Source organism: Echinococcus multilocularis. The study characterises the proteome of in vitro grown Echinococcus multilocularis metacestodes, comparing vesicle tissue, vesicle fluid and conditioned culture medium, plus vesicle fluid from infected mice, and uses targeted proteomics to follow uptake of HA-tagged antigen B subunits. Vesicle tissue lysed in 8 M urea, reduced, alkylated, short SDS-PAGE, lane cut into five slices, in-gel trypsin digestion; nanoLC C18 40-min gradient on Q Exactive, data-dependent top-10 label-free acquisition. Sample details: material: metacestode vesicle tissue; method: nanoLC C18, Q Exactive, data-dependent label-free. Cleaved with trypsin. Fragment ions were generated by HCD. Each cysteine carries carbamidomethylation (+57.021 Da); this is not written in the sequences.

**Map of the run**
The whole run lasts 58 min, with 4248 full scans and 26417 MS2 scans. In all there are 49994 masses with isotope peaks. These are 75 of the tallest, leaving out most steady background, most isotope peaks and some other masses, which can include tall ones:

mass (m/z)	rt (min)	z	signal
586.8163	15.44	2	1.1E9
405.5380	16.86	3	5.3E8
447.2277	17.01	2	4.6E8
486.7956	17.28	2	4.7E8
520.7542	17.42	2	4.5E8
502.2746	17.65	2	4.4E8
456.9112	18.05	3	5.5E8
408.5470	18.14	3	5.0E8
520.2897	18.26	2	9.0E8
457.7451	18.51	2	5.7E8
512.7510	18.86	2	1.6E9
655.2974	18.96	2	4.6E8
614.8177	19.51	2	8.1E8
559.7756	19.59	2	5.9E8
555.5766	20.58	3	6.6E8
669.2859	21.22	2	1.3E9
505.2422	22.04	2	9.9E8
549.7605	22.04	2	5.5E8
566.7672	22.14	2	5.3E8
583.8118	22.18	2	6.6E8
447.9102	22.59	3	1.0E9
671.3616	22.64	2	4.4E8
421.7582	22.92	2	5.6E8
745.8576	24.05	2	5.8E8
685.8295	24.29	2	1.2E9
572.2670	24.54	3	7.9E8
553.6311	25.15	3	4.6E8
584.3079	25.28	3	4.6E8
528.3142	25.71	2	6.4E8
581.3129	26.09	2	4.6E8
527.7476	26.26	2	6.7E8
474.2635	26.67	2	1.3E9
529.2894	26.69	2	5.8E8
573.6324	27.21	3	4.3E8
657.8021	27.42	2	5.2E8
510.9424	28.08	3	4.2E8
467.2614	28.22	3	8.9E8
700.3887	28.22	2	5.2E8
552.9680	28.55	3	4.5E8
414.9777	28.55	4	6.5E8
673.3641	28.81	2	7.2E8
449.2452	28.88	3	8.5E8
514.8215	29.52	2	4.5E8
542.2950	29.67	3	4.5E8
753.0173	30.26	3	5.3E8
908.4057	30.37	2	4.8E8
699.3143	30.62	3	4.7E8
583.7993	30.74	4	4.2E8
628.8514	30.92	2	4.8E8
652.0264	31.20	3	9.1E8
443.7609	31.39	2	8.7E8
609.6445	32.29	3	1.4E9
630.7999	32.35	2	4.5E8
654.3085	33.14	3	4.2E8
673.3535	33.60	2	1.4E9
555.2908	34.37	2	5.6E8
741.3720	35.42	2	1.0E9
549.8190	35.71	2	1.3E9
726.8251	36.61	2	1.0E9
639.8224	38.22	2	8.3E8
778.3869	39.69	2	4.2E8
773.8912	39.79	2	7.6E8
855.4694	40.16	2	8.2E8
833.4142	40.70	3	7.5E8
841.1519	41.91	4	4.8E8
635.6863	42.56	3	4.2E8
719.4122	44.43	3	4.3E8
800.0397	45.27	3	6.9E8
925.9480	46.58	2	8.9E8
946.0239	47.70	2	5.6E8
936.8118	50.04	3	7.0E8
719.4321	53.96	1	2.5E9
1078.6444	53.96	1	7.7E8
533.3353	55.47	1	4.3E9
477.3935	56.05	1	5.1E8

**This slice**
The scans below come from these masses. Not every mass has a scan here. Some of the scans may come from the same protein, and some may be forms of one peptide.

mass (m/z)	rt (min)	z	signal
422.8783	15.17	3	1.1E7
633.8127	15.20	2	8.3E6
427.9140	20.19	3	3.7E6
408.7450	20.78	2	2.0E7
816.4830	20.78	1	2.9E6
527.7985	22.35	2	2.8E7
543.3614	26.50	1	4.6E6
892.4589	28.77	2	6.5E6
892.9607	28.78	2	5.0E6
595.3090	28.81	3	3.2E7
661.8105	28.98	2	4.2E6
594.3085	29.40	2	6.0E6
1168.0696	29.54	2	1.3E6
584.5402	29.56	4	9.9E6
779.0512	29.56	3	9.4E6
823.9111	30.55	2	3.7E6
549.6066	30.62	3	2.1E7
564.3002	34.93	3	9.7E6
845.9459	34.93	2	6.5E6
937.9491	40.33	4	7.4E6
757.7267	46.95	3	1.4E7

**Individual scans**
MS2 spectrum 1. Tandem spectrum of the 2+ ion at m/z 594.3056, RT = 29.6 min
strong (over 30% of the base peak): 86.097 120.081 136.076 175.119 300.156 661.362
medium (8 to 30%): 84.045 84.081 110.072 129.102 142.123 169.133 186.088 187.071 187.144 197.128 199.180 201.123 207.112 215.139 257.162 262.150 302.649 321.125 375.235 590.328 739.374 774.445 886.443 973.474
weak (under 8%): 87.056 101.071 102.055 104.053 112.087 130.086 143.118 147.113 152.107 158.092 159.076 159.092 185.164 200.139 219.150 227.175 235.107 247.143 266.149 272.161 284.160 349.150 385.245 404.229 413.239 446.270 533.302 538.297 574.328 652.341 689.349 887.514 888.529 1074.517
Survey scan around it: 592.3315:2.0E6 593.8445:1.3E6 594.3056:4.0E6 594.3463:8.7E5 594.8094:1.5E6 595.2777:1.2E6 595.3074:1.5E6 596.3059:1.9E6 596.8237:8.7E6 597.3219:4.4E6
Possible identities:
  LTSFSNYISR (prob. 99%)
From: Endoplasmin (EmuJ_001043900, A0A068YD70)
What each peak is: 86.10 [Imm-L/I] | 87.06 [Imm-N] | 112.09 [Imm-R-NH3] | 120.08 [Imm-F] | 136.08 [Imm-Y] | 158.09 [y1-NH3] | 175.12 [y1] | 187.14 [a2] | 197.13 [b2-H2O] | 201.12 [int(IS)] | 207.11 [int(SF-CO)] | 215.14 [b2] | 235.11 [int(SF)] | 262.15 [y2] | 284.16 [b3-H2O] | 349.15 [int(FSN)] | 375.24 [y3] | 538.30 [y4] | 652.34 [y5] | 739.37 [y6] | 886.44 [y7] | 973.47 [y8] | 1074.52 [y9]
Likely interfering peptide: GEILIAGGSITR, charge 2, m/z 593.84; its peaks: 187.07 [b2] | 300.16 [b3] | 413.24 [b4] | 533.30 [y5] | 590.33 [y6] | 661.36 [y7] | 774.45 [y8]

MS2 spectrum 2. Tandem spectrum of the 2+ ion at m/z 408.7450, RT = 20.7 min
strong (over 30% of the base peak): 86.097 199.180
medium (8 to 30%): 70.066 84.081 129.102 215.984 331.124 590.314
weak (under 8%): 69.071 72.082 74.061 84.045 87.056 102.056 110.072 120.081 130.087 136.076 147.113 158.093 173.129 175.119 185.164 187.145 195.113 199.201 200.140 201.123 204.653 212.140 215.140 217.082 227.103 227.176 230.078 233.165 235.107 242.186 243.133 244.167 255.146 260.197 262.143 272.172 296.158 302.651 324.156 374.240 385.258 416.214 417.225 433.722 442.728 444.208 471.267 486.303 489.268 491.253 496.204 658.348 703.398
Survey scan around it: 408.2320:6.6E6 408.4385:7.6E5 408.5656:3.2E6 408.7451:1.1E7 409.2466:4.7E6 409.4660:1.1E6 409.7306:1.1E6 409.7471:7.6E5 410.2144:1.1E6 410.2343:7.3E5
Possible identities:
  LITDNIK (prob. 99%)
From: Endoplasmin (EmuJ_001043900, A0A068YD70)
What each peak is: 74.06 [Imm-T] | 84.08 [Imm-K-NH3] | 86.10 [Imm-L/I] | 87.06 [Imm-N] | 129.10 [y1-H2O] | 130.09 [y1-NH3] | 147.11 [y1] | 187.15 [int(IT-CO)] | 199.18 [a2] | 215.14 [int(IT)] | 217.08 [int(TD)] | 227.18 [b2] | 230.08 [int(DN)] | 242.19 [y2-H2O] | 260.20 [y2] | 331.12 [int(TDN)] | 374.24 [y3] | 444.21 [int(ITDN)] | 489.27 [y4] | 590.31 [y5] | 703.40 [y6]

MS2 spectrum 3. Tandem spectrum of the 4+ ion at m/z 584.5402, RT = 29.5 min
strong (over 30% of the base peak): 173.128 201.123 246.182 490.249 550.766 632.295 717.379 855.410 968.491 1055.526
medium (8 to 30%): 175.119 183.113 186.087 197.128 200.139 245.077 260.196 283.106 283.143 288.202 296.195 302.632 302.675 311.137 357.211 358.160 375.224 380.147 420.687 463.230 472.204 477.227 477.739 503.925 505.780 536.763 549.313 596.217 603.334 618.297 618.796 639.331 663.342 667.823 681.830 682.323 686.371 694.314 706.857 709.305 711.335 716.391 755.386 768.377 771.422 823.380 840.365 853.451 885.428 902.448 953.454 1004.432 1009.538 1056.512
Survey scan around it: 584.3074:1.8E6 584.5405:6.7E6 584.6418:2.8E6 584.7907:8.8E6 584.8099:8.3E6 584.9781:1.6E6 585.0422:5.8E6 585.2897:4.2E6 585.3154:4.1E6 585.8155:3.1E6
Possible identities:
  MKEGQEHIFYVAGQNIDEVK (prob. 99%)
From: Endoplasmin (EmuJ_001043900, A0A068YD70)
What each peak is: 186.09 [b3-H2O++] | 246.18 [y2] | 357.21 [y3-H2O] | 358.16 [int(IDE)] | 375.22 [y3] | 420.69 [b7++] | 472.20 [int(NIDE)] | 477.23 [b8++] | 490.25 [y4] | 550.77 [b9++] | 603.33 [y5] | 632.30 [b10++] | 681.83 [b11++] | 717.38 [y6] | 840.37 [b7] | 885.43 [y8-NH3] | 902.45 [y8] | 953.45 [b8] | 1055.53 [y10-NH3]
Likely interfering peptide: LSISETYDLK, charge 2, m/z 584.81; its peaks: 201.12 [b2] | 260.20 [y2] | 639.33 [y5] | 768.38 [y6] | 855.41 [y7] | 968.49 [y8]

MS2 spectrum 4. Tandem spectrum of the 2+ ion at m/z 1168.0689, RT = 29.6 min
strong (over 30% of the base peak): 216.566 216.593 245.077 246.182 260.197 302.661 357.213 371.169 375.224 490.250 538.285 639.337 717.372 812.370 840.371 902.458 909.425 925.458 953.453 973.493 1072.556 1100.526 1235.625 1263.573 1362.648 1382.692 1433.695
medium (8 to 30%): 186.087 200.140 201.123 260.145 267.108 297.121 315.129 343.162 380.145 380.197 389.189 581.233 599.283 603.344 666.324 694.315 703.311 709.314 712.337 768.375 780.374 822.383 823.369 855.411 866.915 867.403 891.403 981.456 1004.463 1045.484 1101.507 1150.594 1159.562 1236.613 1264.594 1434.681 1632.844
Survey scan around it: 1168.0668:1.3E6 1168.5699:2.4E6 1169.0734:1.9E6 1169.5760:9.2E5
The same neutral mass as scan 3, in a different charge state and at about the same time. Recurring here: that scan's b7, b8, y2, y3, y4, y5, y6 and y8.
Possible identities:
  MKEGQEHIFYVAGQNIDEVK (prob. 99%)
From: Endoplasmin (EmuJ_001043900, A0A068YD70)
What each peak is: 186.09 [int(GQ)] | 245.08 [int(DE)] | 246.18 [y2] | 260.15 [b2] | 267.11 [int(EH)] | 297.12 [int(EGQ-H2O)] | 315.13 [int(EGQ)] | 343.16 [int(NID)] | 357.21 [y3-H2O] | 371.17 [b3-H2O] | 375.22 [y3] | 389.19 [b3] | 490.25 [y4] | 603.34 [y5] | 703.31 [b6] | 717.37 [y6] | 812.37 [a7] | 840.37 [b7] | 866.92 [b15++] | 902.46 [y8] | 925.46 [a8] | 953.45 [b8] | 973.49 [y9] | 1045.48 [b18++] | 1072.56 [y10] | 1100.53 [b9] | 1159.56 [prec-NH3++] | 1235.63 [y11] | 1263.57 [b10] | 1362.65 [b11] | 1382.69 [y12] | 1433.70 [b12] | 1632.84 [y14]

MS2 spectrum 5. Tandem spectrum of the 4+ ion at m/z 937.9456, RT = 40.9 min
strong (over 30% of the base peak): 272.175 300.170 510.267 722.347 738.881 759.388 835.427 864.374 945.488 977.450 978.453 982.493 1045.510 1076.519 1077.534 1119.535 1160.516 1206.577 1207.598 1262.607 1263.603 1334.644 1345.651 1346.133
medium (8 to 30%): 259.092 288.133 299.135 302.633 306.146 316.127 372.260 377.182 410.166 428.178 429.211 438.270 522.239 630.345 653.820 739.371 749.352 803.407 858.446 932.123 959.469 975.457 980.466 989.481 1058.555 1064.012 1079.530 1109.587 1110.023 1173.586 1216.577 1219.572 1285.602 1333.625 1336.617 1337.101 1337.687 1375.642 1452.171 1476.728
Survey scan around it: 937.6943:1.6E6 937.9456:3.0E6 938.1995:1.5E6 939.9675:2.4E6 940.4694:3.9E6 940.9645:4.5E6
Possible identities:
  LWESQTVNVEEDVEEEKVDLSDDISVEEEKPK as its M+2 isotope (prob. 60%)
  LWESQTVN[Deamidated]VEEDVEEEKVDLSDDISVEEEKPK as its M+1 isotope (prob. 15%)
  LWESQ[Deamidated]TVNVEEDVEEEKVDLSDDISVEEEKPK as its M+1 isotope (prob. 10%)
From: Endoplasmin (EmuJ_001043900, A0A068YD70)
What each peak is for the first candidate: 272.18 [a2] | 300.17 [b2] | 372.26 [y3] | 429.21 [b3] | 630.35 [y5] | 759.39 [y6] | 858.45 [y7] | 945.49 [y8] | 1058.56 [y9] | 1173.59 [y10] | 1216.58 [y21++] | 1336.62 [y23-H2O++] | 1337.10 [y23-NH3++] | 1375.64 [y12] | 1452.17 [y25++]

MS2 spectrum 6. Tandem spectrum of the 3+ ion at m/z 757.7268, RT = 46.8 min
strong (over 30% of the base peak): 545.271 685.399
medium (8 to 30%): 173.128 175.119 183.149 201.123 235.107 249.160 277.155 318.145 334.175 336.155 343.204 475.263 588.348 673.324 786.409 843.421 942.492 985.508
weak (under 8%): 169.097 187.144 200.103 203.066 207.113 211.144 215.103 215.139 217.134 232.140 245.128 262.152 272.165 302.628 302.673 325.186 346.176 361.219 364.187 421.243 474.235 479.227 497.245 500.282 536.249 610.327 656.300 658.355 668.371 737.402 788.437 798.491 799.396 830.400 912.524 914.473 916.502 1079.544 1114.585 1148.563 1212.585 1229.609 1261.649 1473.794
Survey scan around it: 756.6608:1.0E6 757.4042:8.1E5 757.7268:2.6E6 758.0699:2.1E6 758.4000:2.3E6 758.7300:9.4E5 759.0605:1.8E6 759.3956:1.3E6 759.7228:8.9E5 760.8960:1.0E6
Possible identities:
  YLSFVYGIVDSDNLPLNVSR (prob. 99%)
From: Endoplasmin (EmuJ_001043900, A0A068YD70)
What each peak is: 173.13 [int(LS-CO)] | 175.12 [y1] | 183.15 [int(LP-CO)] | 201.12 [int(LS)] | 203.07 [int(DS)] | 207.11 [int(SF-CO)] | 211.14 [int(LP)] | 215.10 [int(VD)] | 235.11 [int(SF)] | 249.16 [a2] | 262.15 [y2] | 277.16 [b2] | 325.19 [int(NLP)] | 334.18 [int(SFV)] | 343.20 [y6++] | 346.18 [b3-H2O] | 361.22 [y3] | 364.19 [b3] | 475.26 [y4] | 588.35 [y5] | 610.33 [b5] | 668.37 [y6-NH3] | 685.40 [y6] | 798.49 [y7] | 912.52 [y8] | 1114.59 [y10] | 1212.59 [y11-NH3] | 1229.61 [y11]

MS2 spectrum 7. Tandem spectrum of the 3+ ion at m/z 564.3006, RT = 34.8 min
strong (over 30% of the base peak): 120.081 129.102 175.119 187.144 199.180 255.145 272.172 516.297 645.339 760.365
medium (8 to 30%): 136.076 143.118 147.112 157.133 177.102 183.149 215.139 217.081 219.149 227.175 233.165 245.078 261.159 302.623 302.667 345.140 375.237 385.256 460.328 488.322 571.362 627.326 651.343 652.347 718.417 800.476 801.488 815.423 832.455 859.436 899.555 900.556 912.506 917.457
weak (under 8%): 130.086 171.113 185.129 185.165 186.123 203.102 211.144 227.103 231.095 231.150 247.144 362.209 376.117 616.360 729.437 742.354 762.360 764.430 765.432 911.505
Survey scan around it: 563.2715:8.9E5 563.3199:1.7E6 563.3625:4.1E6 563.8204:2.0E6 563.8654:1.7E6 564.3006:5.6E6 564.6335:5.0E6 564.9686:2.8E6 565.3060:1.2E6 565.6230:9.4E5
Possible identities:
  KVFITENVDEMLPR (prob. 99%)
From: Endoplasmin (EmuJ_001043900, A0A068YD70)
What each peak is: 120.08 [Imm-F] | 175.12 [y1] | 187.14 [int(IT-CO)] | 203.10 [int(TE-CO)] | 211.14 [b2-NH3] | 215.14 [int(IT)] | 217.08 [int(DE-CO)] | 219.15 [int(VF-CO)] | 231.10 [int(TE)] | 233.17 [int(FI-CO)] | 245.08 [int(DE)] | 247.14 [int(VF)] | 255.15 [y2-NH3] | 261.16 [int(FI)] | 272.17 [y2] | 345.14 [int(TEN)] | 362.21 [int(FIT)] | 375.24 [b3] | 376.12 [int(DEM)] | 385.26 [y3] | 460.33 [a4] | 488.32 [b4] | 516.30 [y4] | 571.36 [b5-H2O] | 627.33 [y5-H2O] | 645.34 [y5] | 718.42 [b6] | 742.35 [y6-H2O] | 760.37 [y6] | 815.42 [b7-NH3] | 832.46 [b7] | 859.44 [y7]

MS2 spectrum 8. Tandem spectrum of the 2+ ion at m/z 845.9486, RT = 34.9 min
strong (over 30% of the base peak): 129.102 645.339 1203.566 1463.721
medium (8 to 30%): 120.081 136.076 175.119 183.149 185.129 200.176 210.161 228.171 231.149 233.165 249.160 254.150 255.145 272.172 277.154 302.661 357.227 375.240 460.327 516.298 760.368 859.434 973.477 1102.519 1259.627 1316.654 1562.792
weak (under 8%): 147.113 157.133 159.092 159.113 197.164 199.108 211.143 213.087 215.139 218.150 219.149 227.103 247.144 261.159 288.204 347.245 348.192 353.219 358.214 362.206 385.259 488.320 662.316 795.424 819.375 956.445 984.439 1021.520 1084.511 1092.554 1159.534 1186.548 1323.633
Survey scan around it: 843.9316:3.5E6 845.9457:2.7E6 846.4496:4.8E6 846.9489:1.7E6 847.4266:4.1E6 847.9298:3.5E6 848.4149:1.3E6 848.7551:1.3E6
Same neutral mass as scan 7, in a different charge state and at about the same time. The peaks in common include scan 7's b4, y1, y2, y3, y4, y5, y6 and y7.
Possible identities:
  KVFITENVDEMLPR (prob. 99%)
From: Endoplasmin (EmuJ_001043900, A0A068YD70)
What each peak is: 120.08 [Imm-F] | 175.12 [y1] | 200.18 [a2] | 210.16 [b2-H2O] | 211.14 [b2-NH3] | 215.14 [int(IT)] | 219.15 [int(VF-CO)] | 228.17 [b2] | 233.17 [int(FI-CO)] | 247.14 [int(VF)] | 255.15 [y2-NH3] | 261.16 [int(FI)] | 272.17 [y2] | 347.25 [a3] | 357.23 [b3-H2O] | 358.21 [b3-NH3] | 362.21 [int(FIT)] | 375.24 [b3] | 385.26 [y3] | 460.33 [a4] | 488.32 [b4] | 516.30 [y4] | 645.34 [y5] | 760.37 [y6] | 859.43 [y7] | 956.45 [y8-NH3] | 973.48 [y8] | 1084.51 [y9-H2O] | 1102.52 [y9] | 1186.55 [y10-NH3] | 1203.57 [y10] | 1316.65 [y11] | 1463.72 [y12] | 1562.79 [y13]

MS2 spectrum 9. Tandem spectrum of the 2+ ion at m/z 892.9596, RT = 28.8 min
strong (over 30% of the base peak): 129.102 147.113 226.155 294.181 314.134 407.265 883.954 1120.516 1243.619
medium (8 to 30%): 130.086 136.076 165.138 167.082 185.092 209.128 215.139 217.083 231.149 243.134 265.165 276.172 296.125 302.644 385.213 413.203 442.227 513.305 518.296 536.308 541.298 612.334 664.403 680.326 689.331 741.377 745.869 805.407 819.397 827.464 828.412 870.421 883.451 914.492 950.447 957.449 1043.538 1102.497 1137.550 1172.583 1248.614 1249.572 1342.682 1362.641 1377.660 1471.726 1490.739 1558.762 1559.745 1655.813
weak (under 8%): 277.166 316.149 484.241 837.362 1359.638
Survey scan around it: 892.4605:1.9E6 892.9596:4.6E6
Possible identities:
  KPSEVAEESYKELFK as its M+1 isotope (prob. 99%)
From: Endoplasmin (EmuJ_001043900, A0A068YD70)
What each peak is: 129.10 [y1-H2O] | 130.09 [y1-NH3] | 136.08 [Imm-Y] | 147.11 [y1] | 167.08 [int(PS-H2O)] | 185.09 [int(PS)] | 209.13 [b2-NH3] | 215.14 [int(EL-CO)] | 217.08 [int(SE)] | 226.16 [b2] | 243.13 [int(EL)] | 276.17 [y2-H2O] | 294.18 [y2] | 296.13 [int(PSE-H2O)] | 314.13 [int(PSE)] | 316.15 [int(SEV)] | 407.27 [y3] | 413.20 [int(PSEV)] | 442.23 [b4] | 484.24 [int(PSEVA)] | 513.31 [a5] | 518.30 [y4-H2O] | 536.31 [y4] | 541.30 [b5] | 612.33 [b6] | 664.40 [y5] | 680.33 [b12-H2O++] | 689.33 [b12++] | 741.38 [b7] | 745.87 [b13++] | 819.40 [b14++] | 827.46 [y6] | 828.41 [y14++] | 870.42 [b8] | 883.45 [prec-H2O++] | 883.95 [prec-NH3++] | 914.49 [y7] | 957.45 [b9] | 1043.54 [y8] | 1102.50 [b10-H2O] | 1120.52 [b10] | 1172.58 [y9] | 1243.62 [y10] | 1248.61 [b11] | 1342.68 [y11] | 1359.64 [b12-H2O] | 1377.66 [b12] | 1471.73 [y12] | 1490.74 [b13] | 1558.76 [y13] | 1655.81 [y14]

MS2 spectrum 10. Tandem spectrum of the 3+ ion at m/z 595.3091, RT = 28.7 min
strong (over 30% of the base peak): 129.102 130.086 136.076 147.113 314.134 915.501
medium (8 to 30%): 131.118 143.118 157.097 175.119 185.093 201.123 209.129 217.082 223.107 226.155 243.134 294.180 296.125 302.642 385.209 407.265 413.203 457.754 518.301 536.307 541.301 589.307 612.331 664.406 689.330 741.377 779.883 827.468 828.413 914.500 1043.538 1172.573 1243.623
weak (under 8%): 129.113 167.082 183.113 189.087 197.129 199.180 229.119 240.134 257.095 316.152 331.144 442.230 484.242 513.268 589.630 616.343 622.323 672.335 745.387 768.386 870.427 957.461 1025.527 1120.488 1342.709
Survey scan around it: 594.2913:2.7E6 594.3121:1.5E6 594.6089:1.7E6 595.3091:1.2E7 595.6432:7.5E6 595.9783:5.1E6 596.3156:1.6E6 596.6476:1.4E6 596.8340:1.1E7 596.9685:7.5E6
Possible identities:
  KPSEVAEESYKELFK (prob. 99%)
From: Endoplasmin (EmuJ_001043900, A0A068YD70)
What each peak is: 129.10 [y1-H2O] | 130.09 [y1-NH3] | 136.08 [Imm-Y] | 147.11 [y1] | 157.10 [b3++] | 167.08 [int(PS-H2O)] | 185.09 [int(PS)] | 189.09 [int(SE-CO)] | 201.12 [int(EV-CO)] | 209.13 [b2-NH3] | 217.08 [int(SE)] | 226.16 [b2] | 229.12 [int(EV)] | 243.13 [int(EL)] | 294.18 [y2] | 296.13 [int(PSE-H2O)] | 314.13 [int(PSE)] | 316.15 [int(SEV)] | 407.27 [y3] | 413.20 [int(PSEV)] | 442.23 [b4] | 457.75 [y7++] | 484.24 [int(PSEVA)] | 513.27 [y8-H2O++] | 518.30 [y4-H2O] | 536.31 [y4] | 541.30 [b5] | 589.31 [prec-H2O+++] | 589.63 [prec-NH3+++] | 612.33 [b6] | 622.32 [y10++] | 664.41 [y5] | 689.33 [b12++] | 741.38 [b7] | 779.88 [y13++] | 827.47 [y6] | 828.41 [y14++] | 870.43 [b8] | 914.50 [y7] | 957.46 [b9] | 1025.53 [y8-H2O] | 1043.54 [y8] | 1172.57 [y9] | 1243.62 [y10] | 1342.71 [y11]

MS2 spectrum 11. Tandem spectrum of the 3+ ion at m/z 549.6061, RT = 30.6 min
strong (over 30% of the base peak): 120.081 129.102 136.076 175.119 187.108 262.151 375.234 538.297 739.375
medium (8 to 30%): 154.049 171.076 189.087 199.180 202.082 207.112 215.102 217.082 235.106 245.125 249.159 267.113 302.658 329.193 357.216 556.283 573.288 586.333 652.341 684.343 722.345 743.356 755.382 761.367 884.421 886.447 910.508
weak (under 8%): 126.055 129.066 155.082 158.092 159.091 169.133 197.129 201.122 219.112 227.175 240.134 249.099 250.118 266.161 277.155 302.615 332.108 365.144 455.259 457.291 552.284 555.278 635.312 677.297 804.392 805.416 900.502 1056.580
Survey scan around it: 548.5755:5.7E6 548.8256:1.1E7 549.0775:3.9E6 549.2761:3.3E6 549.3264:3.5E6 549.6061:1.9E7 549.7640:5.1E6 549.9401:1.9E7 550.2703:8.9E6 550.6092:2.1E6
Compared with scan 1, this peptide measures about 459.20 Da heavier. The peaks in common include that scan's y1, y2, y3, y4, y5, y6 and y7.
Possible identities:
  SEDKLTSFSNYISR (prob. 99%)
From: Endoplasmin (EmuJ_001043900, A0A068YD70)
What each peak is: 120.08 [Imm-F] | 136.08 [Imm-Y] | 158.09 [y1-NH3] | 175.12 [y1] | 189.09 [a2] | 201.12 [int(IS)] | 202.08 [int(SN)] | 207.11 [int(SF-CO)] | 217.08 [b2] | 235.11 [int(SF)] | 245.13 [y2-NH3] | 249.16 [int(YI-CO)] | 262.15 [y2] | 277.16 [int(YI)] | 332.11 [b3] | 365.14 [int(SNY)] | 375.23 [y3] | 538.30 [y4] | 555.28 [b5-H2O] | 573.29 [b5] | 635.31 [y5-NH3] | 652.34 [y5] | 722.35 [y6-NH3] | 739.38 [y6] | 743.36 [b7-H2O] | 761.37 [b7] | 886.45 [y7]
Likely interfering peptide: DVEAQSFFR, charge 2, m/z 549.76; its peaks: 215.10 [b2] | 556.28 [y4] | 684.34 [y5] | 755.38 [y6] | 884.42 [y7]

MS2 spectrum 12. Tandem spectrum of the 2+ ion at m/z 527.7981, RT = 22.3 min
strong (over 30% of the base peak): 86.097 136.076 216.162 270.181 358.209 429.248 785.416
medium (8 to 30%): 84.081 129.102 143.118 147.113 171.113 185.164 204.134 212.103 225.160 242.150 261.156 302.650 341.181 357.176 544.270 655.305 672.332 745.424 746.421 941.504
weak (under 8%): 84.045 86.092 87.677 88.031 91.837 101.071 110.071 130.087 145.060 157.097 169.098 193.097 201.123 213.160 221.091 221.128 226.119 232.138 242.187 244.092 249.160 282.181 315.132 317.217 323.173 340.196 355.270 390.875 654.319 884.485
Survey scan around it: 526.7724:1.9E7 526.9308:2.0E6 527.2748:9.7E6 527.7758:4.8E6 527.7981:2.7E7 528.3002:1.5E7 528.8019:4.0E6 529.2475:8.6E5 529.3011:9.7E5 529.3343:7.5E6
Possible identities:
  LGVLQDAPNK (prob. 99%)
From: Endoplasmin (EmuJ_001043900, A0A068YD70)
What each peak is: 84.05 [Imm-Q-NH3] | 84.08 [Imm-K-NH3] | 86.10 [Imm-L/I] | 101.07 [Imm-Q] | 129.10 [y1-H2O] | 130.09 [y1-NH3] | 143.12 [a2] | 147.11 [y1] | 157.10 [int(GV)] | 169.10 [int(AP)] | 171.11 [b2] | 185.16 [int(VL-CO)] | 212.10 [int(PN)] | 213.16 [int(VL)] | 242.15 [int(LQ)] | 242.19 [a3] | 244.09 [int(QD)] | 261.16 [y2] | 270.18 [b3] | 315.13 [int(QDA)] | 340.20 [y3-H2O] | 341.18 [y3-NH3] | 357.18 [int(LQD)] | 358.21 [y3] | 429.25 [y4] | 544.27 [y5] | 654.32 [y6-H2O] | 655.31 [y6-NH3] | 672.33 [y6] | 785.42 [y7] | 884.49 [y8] | 941.50 [y9]

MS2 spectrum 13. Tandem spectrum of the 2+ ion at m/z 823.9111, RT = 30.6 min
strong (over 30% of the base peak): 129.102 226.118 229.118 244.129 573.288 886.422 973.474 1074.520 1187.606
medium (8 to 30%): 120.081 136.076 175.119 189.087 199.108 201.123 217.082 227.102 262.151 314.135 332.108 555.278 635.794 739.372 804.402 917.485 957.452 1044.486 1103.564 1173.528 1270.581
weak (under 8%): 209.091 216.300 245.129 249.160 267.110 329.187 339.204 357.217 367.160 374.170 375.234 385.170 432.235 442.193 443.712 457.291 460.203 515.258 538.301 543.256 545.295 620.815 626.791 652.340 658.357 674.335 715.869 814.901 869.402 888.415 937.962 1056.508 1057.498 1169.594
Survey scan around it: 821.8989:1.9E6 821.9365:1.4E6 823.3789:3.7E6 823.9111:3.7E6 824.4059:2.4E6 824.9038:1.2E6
The same neutral mass as scan 11, at another charge and at about the same time. The peaks in common include scan 11's b3, b5, y1, y2, y3, y4, y5 and y6.
Possible identities:
  SEDKLTSFSNYISR (prob. 90%)
From: Endoplasmin (EmuJ_001043900, A0A068YD70)
What each peak is: 120.08 [Imm-F] | 136.08 [Imm-Y] | 175.12 [y1] | 189.09 [a2] | 201.12 [int(IS)] | 217.08 [b2] | 244.13 [int(DK)] | 262.15 [y2] | 332.11 [b3] | 375.23 [y3] | 442.19 [b4-H2O] | 460.20 [b4] | 538.30 [y4] | 545.30 [a5] | 555.28 [b5-H2O] | 573.29 [b5] | 652.34 [y5] | 658.36 [y11++] | 674.34 [b6] | 715.87 [y12++] | 739.37 [y6] | 814.90 [prec-H2O++] | 973.47 [y8] | 1056.51 [y9-H2O] | 1057.50 [y9-NH3] | 1074.52 [y9] | 1169.59 [y10-H2O] | 1187.61 [y10]
Likely interfering peptide: YLEHWLSMEKPGR, charge 2, m/z 823.41; its peaks: 457.29 [y4] | 543.26 [b4] | 804.40 [y7] | 917.49 [y8] | 1103.56 [y9]

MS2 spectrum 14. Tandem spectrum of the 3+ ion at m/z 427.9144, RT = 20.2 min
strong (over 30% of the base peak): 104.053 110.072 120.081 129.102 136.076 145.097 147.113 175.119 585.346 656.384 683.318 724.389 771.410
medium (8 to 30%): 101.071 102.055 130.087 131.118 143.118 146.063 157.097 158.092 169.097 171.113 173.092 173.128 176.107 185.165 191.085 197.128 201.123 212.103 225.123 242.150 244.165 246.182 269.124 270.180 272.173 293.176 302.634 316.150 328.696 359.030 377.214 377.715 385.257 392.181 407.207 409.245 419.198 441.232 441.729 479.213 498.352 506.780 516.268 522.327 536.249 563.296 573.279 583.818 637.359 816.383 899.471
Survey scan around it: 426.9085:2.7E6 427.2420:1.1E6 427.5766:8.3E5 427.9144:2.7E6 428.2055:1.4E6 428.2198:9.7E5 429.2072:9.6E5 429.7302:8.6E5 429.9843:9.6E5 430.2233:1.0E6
Relative to scan 12, this peptide measures about 227.14 Da heavier. Recurring here: scan 12's b2 and b3. Shifted by that mass: scan 12's y3 to 585.35 (y5 here), y4 to 656.38 (y6 here), y5 to 771.41 (y7 here), y6 to 899.47 (y8 here).
Possible identities:
  LGVLQDAPNKAR (prob. 99%)
From: Endoplasmin (EmuJ_001043900, A0A068YD70)
What each peak is: 101.07 [Imm-Q] | 143.12 [a2] | 158.09 [y1-NH3] | 171.11 [b2] | 175.12 [y1] | 270.18 [b3] | 293.18 [y5++] | 328.70 [y6++] | 441.23 [y8-H2O++] | 441.73 [y8-NH3++] | 506.78 [y9++] | 585.35 [y5] | 656.38 [y6] | 771.41 [y7] | 899.47 [y8]
Likely interfering peptide: MSDIYVK, charge 2, m/z 428.22; its peaks: 147.11 [y1] | 246.18 [y2] | 409.25 [y3] | 522.33 [y4] | 637.36 [y5] | 724.39 [y6]

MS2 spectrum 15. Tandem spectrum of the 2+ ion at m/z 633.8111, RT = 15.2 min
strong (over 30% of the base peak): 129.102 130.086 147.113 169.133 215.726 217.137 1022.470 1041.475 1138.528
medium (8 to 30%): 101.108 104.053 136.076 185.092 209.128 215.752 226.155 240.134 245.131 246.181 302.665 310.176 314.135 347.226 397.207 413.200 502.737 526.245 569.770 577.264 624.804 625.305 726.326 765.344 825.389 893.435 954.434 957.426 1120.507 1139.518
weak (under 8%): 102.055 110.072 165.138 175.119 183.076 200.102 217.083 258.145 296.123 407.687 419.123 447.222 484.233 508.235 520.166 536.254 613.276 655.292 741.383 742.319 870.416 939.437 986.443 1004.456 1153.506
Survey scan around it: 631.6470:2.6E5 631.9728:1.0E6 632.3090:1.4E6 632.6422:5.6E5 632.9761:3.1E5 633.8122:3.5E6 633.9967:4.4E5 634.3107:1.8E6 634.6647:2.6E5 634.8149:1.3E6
Relative to scan 10, the neutral mass is about 517.30 Da lighter. Shared peaks include scan 10's b2, b7, b8 and y1. Shifted by that mass, divided by the ion's charge: that scan's y6 to 310.18 (y2 here), y7 to 397.21 (y3 here), y8 to 526.25 (y4 here), y10 to 726.33 (y6 here), y14++ to 569.77 (y10++ here).
Possible identities:
  KPSEVAEESYK (prob. 90%)
From: Endoplasmin (EmuJ_001043900, A0A068YD70)
What each peak is: 101.11 [a1] | 102.06 [Imm-E] | 129.10 [y1-H2O] | 130.09 [y1-NH3] | 136.08 [Imm-Y] | 147.11 [y1] | 185.09 [int(PS)] | 209.13 [b2-NH3] | 217.08 [int(SE)] | 226.16 [b2] | 296.12 [int(PSE-H2O)] | 310.18 [y2] | 314.14 [int(PSE)] | 397.21 [y3] | 413.20 [y7++] | 508.24 [y4-H2O] | 526.25 [y4] | 569.77 [y10++] | 624.80 [prec-H2O++] | 625.31 [prec-NH3++] | 655.29 [y5] | 726.33 [y6] | 741.38 [b7] | 825.39 [y7] | 870.42 [b8] | 939.44 [b9-H2O] | 954.43 [y8] | 1041.48 [y9] | 1120.51 [b10] | 1138.53 [y10]

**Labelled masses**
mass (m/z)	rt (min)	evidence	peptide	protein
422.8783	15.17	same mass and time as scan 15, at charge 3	KPSEVAEESYK	Endoplasmin (A0A068YD70)
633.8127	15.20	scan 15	KPSEVAEESYK	Endoplasmin (A0A068YD70)
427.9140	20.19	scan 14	LGVLQDAPNKAR	Endoplasmin (A0A068YD70)
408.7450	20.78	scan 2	LITDNIK	Endoplasmin (A0A068YD70)
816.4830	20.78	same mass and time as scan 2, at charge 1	LITDNIK	Endoplasmin (A0A068YD70)
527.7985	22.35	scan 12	LGVLQDAPNK	Endoplasmin (A0A068YD70)
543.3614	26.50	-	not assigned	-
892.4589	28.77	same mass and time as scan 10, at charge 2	KPSEVAEESYKELFK	Endoplasmin (A0A068YD70)
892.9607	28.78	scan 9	KPSEVAEESYKELFK as its M+1 isotope	Endoplasmin (A0A068YD70)
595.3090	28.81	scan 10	KPSEVAEESYKELFK	Endoplasmin (A0A068YD70)
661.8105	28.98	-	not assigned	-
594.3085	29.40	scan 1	LTSFSNYISR	Endoplasmin (A0A068YD70)
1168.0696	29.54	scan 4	MKEGQEHIFYVAGQNIDEVK	Endoplasmin (A0A068YD70)
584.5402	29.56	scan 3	MKEGQEHIFYVAGQNIDEVK	Endoplasmin (A0A068YD70)
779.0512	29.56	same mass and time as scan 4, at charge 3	MKEGQEHIFYVAGQNIDEVK	Endoplasmin (A0A068YD70)
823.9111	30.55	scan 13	SEDKLTSFSNYISR	Endoplasmin (A0A068YD70)
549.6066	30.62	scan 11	SEDKLTSFSNYISR	Endoplasmin (A0A068YD70)
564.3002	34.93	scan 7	KVFITENVDEMLPR	Endoplasmin (A0A068YD70)
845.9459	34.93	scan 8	KVFITENVDEMLPR	Endoplasmin (A0A068YD70)
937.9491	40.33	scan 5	LWESQTVNVEEDVEEEKVDLSDDISVEEEKPK as its M+2 isotope (uncertain)	Endoplasmin (A0A068YD70)
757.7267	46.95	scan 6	YLSFVYGIVDSDNLPLNVSR	Endoplasmin (A0A068YD70)

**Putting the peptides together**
- Scans 1, 2, 3, 4, 5, 6, 7, 8, 9, 10, 11, 12, 13, 14 and 15: 11 peptides of Endoplasmin (EmuJ_001043900, A0A068YD70). These scans cover residues 265-296, 321-335, 378-384, 389-422, 467-478 and 490-523 of its 752 residues.